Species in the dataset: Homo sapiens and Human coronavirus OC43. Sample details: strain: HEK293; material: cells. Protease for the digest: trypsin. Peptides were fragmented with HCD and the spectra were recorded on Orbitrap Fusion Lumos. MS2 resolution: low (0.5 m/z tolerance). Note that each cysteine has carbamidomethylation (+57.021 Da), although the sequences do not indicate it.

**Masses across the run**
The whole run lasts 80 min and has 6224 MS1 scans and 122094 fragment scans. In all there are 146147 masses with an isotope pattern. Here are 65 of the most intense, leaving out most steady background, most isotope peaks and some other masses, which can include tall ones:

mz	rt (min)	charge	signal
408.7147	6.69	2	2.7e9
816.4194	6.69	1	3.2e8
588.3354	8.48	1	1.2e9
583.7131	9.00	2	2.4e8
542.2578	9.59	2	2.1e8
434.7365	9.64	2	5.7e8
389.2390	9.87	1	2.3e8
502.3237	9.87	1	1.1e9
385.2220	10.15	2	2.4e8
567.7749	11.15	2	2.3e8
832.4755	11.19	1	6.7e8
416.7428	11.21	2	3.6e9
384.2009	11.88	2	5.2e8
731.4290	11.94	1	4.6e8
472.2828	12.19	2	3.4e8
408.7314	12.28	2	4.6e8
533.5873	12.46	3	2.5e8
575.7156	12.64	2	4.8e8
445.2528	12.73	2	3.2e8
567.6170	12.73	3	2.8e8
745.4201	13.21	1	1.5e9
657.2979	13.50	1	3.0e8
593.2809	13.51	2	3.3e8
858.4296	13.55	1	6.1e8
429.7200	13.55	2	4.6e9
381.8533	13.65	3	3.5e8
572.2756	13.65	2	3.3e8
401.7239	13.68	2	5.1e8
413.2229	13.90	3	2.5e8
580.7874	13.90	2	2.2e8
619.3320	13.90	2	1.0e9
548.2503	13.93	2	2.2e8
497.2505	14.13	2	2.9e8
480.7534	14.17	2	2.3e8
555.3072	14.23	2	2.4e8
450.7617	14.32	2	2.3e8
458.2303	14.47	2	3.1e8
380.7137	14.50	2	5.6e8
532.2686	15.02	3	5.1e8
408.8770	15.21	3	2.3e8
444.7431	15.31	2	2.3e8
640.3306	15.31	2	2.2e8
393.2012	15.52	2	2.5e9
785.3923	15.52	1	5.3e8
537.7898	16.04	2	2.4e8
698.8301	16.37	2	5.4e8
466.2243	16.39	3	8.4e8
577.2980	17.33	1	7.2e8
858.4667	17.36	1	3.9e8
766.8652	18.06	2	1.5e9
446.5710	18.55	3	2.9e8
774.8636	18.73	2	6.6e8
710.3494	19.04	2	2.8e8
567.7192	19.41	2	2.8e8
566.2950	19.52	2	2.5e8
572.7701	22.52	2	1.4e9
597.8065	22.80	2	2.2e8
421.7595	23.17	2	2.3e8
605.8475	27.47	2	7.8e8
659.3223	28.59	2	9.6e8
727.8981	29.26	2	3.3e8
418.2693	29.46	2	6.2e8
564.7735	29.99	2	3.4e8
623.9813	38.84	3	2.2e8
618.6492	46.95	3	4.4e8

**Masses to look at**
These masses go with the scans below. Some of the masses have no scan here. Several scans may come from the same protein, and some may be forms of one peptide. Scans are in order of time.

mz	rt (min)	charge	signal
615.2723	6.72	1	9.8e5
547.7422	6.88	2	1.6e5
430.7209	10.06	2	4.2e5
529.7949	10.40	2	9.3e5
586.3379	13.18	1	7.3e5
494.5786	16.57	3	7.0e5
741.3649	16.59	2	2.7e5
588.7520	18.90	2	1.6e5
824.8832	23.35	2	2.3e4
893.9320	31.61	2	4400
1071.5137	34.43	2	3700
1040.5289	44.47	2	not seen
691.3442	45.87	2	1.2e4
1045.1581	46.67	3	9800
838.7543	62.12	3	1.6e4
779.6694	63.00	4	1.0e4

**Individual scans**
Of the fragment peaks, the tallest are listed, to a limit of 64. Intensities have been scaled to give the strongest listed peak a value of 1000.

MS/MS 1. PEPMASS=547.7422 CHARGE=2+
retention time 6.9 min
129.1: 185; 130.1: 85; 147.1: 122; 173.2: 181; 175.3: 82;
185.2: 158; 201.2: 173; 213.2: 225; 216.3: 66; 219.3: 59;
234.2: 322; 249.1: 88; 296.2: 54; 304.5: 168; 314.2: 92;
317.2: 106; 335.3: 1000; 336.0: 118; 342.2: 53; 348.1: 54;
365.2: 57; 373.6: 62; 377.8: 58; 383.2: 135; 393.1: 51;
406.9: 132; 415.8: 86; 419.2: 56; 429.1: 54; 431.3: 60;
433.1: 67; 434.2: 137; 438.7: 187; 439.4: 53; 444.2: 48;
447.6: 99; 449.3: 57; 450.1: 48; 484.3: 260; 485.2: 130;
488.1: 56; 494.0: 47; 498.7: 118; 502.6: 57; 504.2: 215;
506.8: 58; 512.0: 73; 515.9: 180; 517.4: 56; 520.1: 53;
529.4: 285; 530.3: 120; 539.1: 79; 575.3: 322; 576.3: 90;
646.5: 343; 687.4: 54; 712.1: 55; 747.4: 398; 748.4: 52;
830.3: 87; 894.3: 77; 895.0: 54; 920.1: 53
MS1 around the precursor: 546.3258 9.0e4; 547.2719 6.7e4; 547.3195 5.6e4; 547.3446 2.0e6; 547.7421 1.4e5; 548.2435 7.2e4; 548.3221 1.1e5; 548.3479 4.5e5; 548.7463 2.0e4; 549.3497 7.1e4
Match: AEM[Oxidation]TAAAEER
Reliability: very strong, 99%
Source protein: Centrosomal protein of 290 kDa (CEP290, O15078)
Labelled peaks:
- 173.2: a2
- 175.3: y1
- 201.2: b2
- 348.1: b3
- 431.3: b4-18
- 433.1: y3
- 449.3: b4
- 504.2: y4
- 520.1: b5
- 575.3: y5
- 576.3: y5 M+1
- 646.5: y6
- 747.4: y7
- 748.4: y7 M+1

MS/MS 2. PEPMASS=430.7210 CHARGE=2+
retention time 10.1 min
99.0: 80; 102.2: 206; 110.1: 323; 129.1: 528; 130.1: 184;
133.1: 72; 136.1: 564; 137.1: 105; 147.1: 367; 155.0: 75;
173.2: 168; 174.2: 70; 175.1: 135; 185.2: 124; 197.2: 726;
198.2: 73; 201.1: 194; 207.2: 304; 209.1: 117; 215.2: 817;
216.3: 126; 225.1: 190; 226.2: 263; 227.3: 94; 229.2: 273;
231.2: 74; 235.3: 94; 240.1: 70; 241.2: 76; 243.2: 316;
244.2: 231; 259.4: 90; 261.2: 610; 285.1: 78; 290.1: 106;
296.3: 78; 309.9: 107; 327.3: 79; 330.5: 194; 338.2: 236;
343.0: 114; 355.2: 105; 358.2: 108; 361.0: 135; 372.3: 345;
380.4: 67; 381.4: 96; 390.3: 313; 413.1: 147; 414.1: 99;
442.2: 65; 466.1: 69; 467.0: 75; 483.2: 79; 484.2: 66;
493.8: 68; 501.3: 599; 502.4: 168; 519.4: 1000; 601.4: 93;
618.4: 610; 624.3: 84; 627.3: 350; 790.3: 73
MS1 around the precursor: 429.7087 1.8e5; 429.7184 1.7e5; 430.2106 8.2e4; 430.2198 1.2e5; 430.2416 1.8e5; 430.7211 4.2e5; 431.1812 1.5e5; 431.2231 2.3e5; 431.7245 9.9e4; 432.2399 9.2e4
Match: ELVEENK
Reliability: very strong, 98%
Source protein: Centrosomal protein of 290 kDa (CEP290, O15078)
Labelled peaks:
- 102.2: a1
- 129.1: y1-18
- 147.1: y1
- 215.2: a2
- 225.1: b2-18
- 243.2: b2
- 261.2: y2
- 309.9: y5(2+)
- 390.3: y3
- 519.4: y4
- 601.4: y5-17
- 618.4: y5

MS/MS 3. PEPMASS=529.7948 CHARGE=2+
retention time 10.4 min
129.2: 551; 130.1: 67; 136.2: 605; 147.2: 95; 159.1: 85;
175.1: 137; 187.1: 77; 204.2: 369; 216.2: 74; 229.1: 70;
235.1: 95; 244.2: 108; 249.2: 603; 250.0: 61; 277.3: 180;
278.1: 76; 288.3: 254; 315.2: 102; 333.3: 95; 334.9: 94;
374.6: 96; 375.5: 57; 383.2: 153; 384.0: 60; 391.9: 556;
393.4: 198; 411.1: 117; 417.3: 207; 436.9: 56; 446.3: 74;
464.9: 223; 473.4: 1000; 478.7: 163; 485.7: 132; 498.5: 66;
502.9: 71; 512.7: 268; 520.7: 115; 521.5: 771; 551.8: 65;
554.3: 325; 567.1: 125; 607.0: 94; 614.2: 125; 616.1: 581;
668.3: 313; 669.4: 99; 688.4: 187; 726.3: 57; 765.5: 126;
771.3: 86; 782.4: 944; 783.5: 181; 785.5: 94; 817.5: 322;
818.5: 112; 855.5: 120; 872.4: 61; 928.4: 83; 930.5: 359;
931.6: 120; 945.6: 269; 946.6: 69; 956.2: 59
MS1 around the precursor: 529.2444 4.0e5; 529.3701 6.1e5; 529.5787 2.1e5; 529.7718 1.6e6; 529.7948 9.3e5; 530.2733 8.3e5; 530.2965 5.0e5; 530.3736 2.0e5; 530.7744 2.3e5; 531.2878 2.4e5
Match: KLENQLEGK
Reliability: very strong, 99%
Source protein: Centrosomal protein of 290 kDa (CEP290, O15078)
Labelled peaks:
- 129.2: y1-18
- 147.2: y1
- 187.1: y2-17
- 204.2: y2
- 315.2: y3-18
- 333.3: y3
- 446.3: y4
- 520.7: precursor-18(2+)
- 688.4: y6
- 726.3: b6
- 817.5: y7
- 818.5: y7 M+1
- 855.5: b7
- 930.5: y8
- 931.6: y8 M+1

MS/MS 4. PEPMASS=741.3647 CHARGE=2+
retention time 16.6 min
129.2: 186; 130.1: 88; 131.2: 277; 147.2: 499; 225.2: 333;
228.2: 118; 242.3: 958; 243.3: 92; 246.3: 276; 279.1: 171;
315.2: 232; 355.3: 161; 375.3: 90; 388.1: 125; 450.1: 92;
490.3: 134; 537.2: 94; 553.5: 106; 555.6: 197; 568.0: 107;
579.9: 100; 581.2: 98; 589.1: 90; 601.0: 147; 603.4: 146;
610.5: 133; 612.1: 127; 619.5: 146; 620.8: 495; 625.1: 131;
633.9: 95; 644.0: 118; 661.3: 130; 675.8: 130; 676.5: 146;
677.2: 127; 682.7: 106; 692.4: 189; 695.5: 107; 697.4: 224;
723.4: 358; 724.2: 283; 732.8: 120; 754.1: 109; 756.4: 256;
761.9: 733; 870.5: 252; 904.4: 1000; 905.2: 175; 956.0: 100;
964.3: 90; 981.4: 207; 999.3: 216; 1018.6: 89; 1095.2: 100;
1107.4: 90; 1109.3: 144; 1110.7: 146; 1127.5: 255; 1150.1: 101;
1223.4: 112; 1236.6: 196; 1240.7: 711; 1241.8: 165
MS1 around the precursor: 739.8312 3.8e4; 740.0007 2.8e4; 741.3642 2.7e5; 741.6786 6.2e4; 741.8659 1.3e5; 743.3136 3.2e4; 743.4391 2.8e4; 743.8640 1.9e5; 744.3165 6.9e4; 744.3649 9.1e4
Match: LQLQENHEDEVK
Reliability: very strong, 99%
Source protein: Centrosomal protein of 290 kDa (CEP290, O15078)
Labelled peaks:
- 129.2: y1-18
- 147.2: y1
- 225.2: b2-17
- 228.2: y2-18
- 242.3: b2
- 246.3: y2
- 355.3: b3
- 375.3: y3
- 490.3: y4
- 619.5: y5
- 620.8: y10(2+)
- 756.4: y6
- 870.5: y7
- 1127.5: y9
- 1236.6: b10
- 1240.7: y10
- 1241.8: y10 M+1

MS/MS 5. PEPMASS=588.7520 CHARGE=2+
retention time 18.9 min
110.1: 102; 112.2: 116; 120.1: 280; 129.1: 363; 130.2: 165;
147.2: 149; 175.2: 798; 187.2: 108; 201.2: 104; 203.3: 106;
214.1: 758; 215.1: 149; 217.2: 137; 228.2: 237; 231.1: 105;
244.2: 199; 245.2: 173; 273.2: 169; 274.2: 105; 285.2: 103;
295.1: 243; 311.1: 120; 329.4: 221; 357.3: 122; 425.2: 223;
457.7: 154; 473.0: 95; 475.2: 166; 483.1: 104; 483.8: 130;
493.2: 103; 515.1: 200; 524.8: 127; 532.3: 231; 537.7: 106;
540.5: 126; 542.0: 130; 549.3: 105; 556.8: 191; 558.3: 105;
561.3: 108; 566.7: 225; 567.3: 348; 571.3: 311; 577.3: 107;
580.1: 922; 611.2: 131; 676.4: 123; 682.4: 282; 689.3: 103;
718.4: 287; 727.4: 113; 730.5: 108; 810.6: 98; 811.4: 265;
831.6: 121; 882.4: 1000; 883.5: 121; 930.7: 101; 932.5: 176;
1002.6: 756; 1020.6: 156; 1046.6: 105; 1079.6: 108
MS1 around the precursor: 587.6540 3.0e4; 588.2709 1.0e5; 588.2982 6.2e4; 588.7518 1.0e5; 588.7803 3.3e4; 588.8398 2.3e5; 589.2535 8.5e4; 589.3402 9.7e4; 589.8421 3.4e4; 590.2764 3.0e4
Match: FM[Oxidation]AEAADSYR
Reliability: very strong, 99%
Source protein: Breast cancer anti-estrogen resistance protein 3 (BCAR3, O75815)
Labelled peaks:
- 175.2: y1
- 295.1: b2
- 425.2: y3
- 580.1: precursor-18(2+)
- 611.2: y5
- 682.4: y6
- 811.4: y7
- 882.4: y8
- 883.5: y8 M+1

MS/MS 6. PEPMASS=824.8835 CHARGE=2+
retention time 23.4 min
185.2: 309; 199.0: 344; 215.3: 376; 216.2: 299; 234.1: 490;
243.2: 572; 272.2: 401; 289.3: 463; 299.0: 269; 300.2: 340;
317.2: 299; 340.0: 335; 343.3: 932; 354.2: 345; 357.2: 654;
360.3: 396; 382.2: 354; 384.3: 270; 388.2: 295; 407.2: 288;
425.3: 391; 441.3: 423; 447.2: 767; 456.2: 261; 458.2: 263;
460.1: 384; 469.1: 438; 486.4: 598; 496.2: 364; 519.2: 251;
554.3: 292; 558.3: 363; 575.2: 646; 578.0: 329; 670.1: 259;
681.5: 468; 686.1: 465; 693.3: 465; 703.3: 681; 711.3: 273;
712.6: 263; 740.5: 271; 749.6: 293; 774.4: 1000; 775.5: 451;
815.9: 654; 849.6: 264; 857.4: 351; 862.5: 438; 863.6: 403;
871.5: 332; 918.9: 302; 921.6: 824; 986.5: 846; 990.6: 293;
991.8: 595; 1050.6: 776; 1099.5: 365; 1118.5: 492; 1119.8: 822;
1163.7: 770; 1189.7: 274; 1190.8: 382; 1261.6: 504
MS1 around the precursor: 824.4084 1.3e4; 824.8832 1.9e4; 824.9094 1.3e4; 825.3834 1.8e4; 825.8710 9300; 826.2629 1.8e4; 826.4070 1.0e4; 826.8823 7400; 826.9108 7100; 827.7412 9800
Match: LENELEM[Oxidation]AQQSAGGR
Reliability: very strong, 99%
Source protein: Centrosomal protein of 290 kDa (CEP290, O15078)
Labelled peaks:
- 215.3: a2
- 243.2: b2
- 289.3: y3
- 357.2: b3
- 360.3: y4
- 447.2: y5
- 458.2: a4
- 486.4: b4
- 575.2: y6
- 703.3: y7
- 711.3: b6-17
- 774.4: y8
- 775.5: y8 M+1
- 815.9: precursor-18(2+)
- 921.6: y9
- 1050.6: y10
- 1163.7: y11

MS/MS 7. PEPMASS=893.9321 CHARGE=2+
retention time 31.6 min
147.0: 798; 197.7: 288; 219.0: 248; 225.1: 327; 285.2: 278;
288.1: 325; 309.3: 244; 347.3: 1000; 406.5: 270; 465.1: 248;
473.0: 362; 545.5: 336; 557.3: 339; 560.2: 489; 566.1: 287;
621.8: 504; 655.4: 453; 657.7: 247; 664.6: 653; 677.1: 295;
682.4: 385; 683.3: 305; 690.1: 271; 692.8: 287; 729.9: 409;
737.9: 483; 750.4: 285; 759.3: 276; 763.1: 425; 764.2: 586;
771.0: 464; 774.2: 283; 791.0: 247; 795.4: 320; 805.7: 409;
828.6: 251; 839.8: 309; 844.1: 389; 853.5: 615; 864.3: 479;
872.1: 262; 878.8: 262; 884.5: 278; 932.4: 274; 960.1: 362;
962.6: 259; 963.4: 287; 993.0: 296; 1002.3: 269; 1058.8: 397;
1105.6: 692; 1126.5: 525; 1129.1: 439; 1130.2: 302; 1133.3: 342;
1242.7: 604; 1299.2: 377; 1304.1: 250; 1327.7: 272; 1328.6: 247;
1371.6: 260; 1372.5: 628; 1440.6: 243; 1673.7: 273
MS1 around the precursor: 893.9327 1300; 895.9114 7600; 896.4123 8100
Match: TSNLEHLECENISLK
Reliability: very strong, 99%
Source protein: Centrosomal protein of 290 kDa (CEP290, O15078)
Labelled peaks:
- 285.2: b3-18
- 347.3: y3
- 621.8: y10(2+)
- 682.4: b6
- 791.0: y13-18(2+)
- 795.4: b7
- 1105.6: y9
- 1242.7: y10
- 1327.7: b11
- 1328.6: b11 M+1
- 1371.6: y11
- 1440.6: b12

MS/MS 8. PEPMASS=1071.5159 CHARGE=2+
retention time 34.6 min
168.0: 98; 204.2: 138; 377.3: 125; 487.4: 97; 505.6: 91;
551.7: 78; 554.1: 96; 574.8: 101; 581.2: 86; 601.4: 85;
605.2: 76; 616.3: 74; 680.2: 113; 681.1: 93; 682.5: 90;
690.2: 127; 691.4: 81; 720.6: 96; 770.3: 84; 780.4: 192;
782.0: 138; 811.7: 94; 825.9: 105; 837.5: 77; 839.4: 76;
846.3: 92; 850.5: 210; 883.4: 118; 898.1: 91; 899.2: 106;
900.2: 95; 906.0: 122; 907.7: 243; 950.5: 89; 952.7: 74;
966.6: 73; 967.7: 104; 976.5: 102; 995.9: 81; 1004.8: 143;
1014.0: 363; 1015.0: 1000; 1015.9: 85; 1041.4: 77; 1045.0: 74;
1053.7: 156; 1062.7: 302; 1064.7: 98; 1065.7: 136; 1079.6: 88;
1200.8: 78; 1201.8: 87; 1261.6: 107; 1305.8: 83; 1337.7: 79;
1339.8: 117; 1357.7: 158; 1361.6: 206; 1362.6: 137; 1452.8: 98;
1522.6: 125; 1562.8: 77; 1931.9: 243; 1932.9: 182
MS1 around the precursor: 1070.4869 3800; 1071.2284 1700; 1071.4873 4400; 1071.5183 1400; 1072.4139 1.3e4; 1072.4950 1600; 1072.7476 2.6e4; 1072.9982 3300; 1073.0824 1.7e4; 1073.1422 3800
Match: LPPQSSGVDTSPCPNSPVFR
Reliability: strong, 90%
Source protein: Breast cancer anti-estrogen resistance protein 3 (BCAR3, O75815)
Labelled peaks:
- 581.2: y10(2+)
- 605.2: y5
- 966.6: y18(2+)
- 976.5: y8
- 1015.0: y19(2+)
- 1041.4: a11
- 1062.7: precursor-18(2+)
- 1261.6: y11
- 1931.9: y18
- 1932.9: y18 M+1

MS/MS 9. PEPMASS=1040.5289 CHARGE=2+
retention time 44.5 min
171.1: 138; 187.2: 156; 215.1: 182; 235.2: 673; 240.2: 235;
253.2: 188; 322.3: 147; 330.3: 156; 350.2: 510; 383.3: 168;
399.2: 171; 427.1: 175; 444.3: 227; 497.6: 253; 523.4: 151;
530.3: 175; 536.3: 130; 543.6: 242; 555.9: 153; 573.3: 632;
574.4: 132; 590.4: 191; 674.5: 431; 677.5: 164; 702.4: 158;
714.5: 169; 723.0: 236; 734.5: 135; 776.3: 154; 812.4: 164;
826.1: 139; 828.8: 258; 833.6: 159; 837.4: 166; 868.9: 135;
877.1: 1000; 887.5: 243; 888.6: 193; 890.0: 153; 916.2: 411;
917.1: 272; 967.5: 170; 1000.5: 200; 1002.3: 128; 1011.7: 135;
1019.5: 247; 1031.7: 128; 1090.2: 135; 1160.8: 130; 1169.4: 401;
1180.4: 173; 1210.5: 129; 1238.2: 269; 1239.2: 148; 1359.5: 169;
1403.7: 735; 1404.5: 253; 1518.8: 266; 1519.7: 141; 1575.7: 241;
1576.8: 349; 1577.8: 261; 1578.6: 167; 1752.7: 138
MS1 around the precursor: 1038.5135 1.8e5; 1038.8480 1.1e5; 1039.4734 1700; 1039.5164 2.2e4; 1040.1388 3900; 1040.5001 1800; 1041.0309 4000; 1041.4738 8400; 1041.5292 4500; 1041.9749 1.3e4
Match: TLLPHDPTADVFVTPAEEK
Reliability: very strong, 99%
Source protein: Ribosome biogenesis protein BRX1 homolog (BRIX1, Q8TDN6)
Labelled peaks:
- 187.2: a2
- 215.1: b2
- 573.3: y5
- 574.4: y5 M+1
- 674.5: y6
- 677.5: b6
- 702.4: y13(2+)
- 877.1: y16(2+)
- 967.5: b18(2+)
- 1019.5: y9
- 1031.7: precursor-18(2+)
- 1403.7: y13
- 1404.5: y13 M+1
- 1518.8: y14
- 1519.7: y14 M+1
- 1576.8: a15

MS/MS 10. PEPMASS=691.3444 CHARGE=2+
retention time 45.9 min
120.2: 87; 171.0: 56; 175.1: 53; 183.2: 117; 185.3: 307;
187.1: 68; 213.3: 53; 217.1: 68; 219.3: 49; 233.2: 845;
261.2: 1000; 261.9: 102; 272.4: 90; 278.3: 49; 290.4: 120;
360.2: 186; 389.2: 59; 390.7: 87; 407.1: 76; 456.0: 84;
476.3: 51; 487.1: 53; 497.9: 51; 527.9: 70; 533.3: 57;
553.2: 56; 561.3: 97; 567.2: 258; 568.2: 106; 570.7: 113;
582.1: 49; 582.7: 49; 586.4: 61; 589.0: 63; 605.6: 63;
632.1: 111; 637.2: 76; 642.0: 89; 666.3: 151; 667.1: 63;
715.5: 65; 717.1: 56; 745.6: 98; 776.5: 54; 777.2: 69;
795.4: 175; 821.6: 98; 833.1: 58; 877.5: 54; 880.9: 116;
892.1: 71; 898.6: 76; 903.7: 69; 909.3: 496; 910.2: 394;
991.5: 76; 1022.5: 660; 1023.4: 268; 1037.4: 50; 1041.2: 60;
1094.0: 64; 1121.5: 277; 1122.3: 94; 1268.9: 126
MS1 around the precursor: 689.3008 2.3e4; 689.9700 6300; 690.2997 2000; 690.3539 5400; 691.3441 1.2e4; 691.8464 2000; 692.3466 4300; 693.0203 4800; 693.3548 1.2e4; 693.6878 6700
Match: LFVINEVCEMK
Reliability: very strong, 99%
Source protein: Ribosome biogenesis protein BRX1 homolog (BRIX1, Q8TDN6)
Labelled peaks:
- 120.2: immonium F
- 233.2: a2
- 261.2: b2
- 278.3: y2
- 360.2: b3
- 407.1: y3
- 561.3: y9(2+)
- 567.2: y4
- 568.2: y4 M+1
- 666.3: y5
- 667.1: y5 M+1
- 777.2: y6-18
- 795.4: y6
- 909.3: y7
- 1022.5: y8
- 1023.4: y8 M+1
- 1121.5: y9
- 1268.9: y10

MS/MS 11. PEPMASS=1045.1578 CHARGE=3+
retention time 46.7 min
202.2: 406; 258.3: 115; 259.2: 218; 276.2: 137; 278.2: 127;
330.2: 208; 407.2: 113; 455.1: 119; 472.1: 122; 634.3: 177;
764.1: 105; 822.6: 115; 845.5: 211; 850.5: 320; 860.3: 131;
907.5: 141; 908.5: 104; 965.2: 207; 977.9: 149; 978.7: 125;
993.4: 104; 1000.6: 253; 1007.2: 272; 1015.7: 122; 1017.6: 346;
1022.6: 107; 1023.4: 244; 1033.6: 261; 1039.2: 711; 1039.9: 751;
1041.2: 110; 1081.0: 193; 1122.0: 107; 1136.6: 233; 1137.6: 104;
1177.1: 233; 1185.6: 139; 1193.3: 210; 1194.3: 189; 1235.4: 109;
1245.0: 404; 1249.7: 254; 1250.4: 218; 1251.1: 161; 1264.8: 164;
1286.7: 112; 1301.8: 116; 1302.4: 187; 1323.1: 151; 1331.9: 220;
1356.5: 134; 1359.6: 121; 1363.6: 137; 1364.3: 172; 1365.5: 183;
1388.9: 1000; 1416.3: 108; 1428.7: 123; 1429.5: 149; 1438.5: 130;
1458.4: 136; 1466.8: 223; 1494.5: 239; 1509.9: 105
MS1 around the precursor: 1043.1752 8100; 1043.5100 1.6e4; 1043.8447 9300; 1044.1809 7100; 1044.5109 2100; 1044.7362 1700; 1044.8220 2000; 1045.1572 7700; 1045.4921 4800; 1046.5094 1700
Match: NSGVN[Deamidated]YLILDDDDRERPWEPAAAQMEK
Reliability: very weak, 30%
Competing matches: NSGVNYLILDDDDRERPWEPAAAQMEK as its M+1 isotope, very weak, 20%; NSGVNYLILDDDDRERPWEPAAAQ[Deamidated]MEK, very weak, 5%
Source protein: Breast cancer anti-estrogen resistance protein 3 (BCAR3, O75815), if the peptide is right
Labelled peaks (best match):
- 202.2: b2
- 258.3: y2-18
- 259.2: b3
- 276.2: y2
- 407.2: y3
- 845.5: y8
- 907.5: y15(2+)
- 965.2: y16(2+)
- 1022.6: y17(2+)
- 1039.2: precursor-18(3+)
- 1081.0: b18(2+)
- 1193.3: y20(2+)
- 1249.7: y21(2+)
- 1264.8: b22(2+)
- 1364.3: b24(2+)
- 1388.9: y23(2+)
- 1438.5: y24(2+)
- 1466.8: y25(2+)
- 1494.5: b26(2+)

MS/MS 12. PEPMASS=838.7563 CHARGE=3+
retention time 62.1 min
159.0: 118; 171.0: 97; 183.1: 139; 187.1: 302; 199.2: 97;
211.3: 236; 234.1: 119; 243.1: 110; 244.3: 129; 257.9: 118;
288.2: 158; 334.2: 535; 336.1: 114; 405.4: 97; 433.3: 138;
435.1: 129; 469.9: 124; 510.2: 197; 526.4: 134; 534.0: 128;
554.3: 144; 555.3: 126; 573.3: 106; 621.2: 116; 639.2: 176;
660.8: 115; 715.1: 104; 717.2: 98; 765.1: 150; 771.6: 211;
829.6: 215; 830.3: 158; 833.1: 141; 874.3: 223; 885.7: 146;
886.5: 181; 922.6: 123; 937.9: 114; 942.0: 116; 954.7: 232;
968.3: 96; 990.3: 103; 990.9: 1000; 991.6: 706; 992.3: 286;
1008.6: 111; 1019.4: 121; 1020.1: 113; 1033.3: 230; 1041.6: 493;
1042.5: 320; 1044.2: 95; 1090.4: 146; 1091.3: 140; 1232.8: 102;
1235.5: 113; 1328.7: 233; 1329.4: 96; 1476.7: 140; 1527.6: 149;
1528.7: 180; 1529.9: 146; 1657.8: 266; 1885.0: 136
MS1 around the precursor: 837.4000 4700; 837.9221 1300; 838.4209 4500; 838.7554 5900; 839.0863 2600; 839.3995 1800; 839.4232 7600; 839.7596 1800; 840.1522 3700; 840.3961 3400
Match: GEFVTPLLETVSSFRPN[Deamidated]EFESK
Reliability: strong, 95%
Source protein: Breast cancer anti-estrogen resistance protein 3 (BCAR3, O75815)
Labelled peaks:
- 159.0: a2
- 187.1: b2
- 234.1: y2
- 334.2: b3
- 433.3: b4
- 510.2: y4
- 621.2: y5-18 or y10(2+)
- 639.2: y5
- 765.1: y13(2+)
- 829.6: y14(2+)
- 990.9: y17(2+)
- 1041.6: y18(2+)
- 1328.7: y11
- 1528.7: y13
- 1529.9: y13 M+1
- 1657.8: y14

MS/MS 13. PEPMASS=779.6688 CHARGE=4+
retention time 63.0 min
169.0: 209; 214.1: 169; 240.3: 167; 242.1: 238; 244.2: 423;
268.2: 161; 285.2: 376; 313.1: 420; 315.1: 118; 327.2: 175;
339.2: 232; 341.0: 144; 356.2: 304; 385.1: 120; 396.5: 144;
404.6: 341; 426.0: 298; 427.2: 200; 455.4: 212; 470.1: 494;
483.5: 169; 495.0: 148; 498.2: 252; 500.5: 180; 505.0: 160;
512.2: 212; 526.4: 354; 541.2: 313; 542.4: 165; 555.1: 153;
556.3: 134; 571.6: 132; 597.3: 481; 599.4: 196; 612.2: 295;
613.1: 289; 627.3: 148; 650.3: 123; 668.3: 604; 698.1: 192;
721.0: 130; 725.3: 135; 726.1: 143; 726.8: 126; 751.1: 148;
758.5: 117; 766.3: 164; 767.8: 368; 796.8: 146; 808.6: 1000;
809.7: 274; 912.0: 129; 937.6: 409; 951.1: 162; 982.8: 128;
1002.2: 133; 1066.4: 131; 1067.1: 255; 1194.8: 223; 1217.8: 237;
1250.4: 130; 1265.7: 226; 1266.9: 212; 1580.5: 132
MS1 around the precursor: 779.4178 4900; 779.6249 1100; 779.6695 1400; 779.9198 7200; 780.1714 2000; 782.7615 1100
Match: AVAAAAAAAVTPAAIAAATTTLAQEEPVAAPEPK as its M+1 isotope
Reliability: strong, 85%
Source protein: Serine/arginine repetitive matrix protein 1 (SRRM1, Q8IYB3)
Labelled peaks:
- 214.1: a3
- 242.1: b3
- 244.2: y2
- 313.1: b4
- 455.4: b6
- 470.1: y4
- 526.4: b7
- 541.2: y5
- 597.3: b8
- 612.2: y6
- 668.3: b9
- 767.8: b19(2+) or b10
- 808.6: y8
- 809.7: y8 M+1
- 937.6: y9
- 1194.8: y11
- 1265.7: y12
- 1266.9: y12 M+1

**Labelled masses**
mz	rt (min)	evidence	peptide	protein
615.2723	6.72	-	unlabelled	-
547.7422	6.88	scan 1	AEM[Oxidation]TAAAEER	CEP290
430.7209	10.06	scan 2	ELVEENK	CEP290
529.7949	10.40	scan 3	KLENQLEGK	CEP290
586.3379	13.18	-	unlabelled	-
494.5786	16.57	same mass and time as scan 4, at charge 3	LQLQENHEDEVK	CEP290
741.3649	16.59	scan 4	LQLQENHEDEVK	CEP290
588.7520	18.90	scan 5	FM[Oxidation]AEAADSYR	BCAR3
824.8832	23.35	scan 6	LENELEM[Oxidation]AQQSAGGR	CEP290
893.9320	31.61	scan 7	TSNLEHLECENISLK	CEP290
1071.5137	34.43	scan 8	LPPQSSGVDTSPCPNSPVFR	BCAR3
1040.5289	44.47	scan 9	TLLPHDPTADVFVTPAEEK	BRIX1
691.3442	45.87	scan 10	LFVINEVCEMK	BRIX1
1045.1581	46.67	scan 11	NSGVN[Deamidated]YLILDDDDRERPWEPAAAQMEK (only a guess)	BCAR3, if the peptide is right
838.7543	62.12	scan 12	GEFVTPLLETVSSFRPN[Deamidated]EFESK	BCAR3
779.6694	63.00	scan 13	AVAAAAAAAVTPAAIAAATTTLAQEEPVAAPEPK as its M+1 isotope	SRRM1

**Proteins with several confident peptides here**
- Scans 1, 2, 3, 4, 6 and 7: 6 peptides of Centrosomal protein of 290 kDa (CEP290, O15078). These scans cover residues 94-108, 639-645, 990-1004, 1670-1681, 1753-1762 and 1883-1891 of its 2479 residues.
- Scans 5, 8 and 12: 3 peptides of Breast cancer anti-estrogen resistance protein 3 (BCAR3, O75815). These scans cover residues 348-367, 502-523 and 749-758 of its 825 residues. Scan 11 may belong here too.
- Scans 9 and 10: 2 peptides of Ribosome biogenesis protein BRX1 homolog (BRIX1, Q8TDN6). These scans cover residues 100-110 and 296-314 of its 353 residues.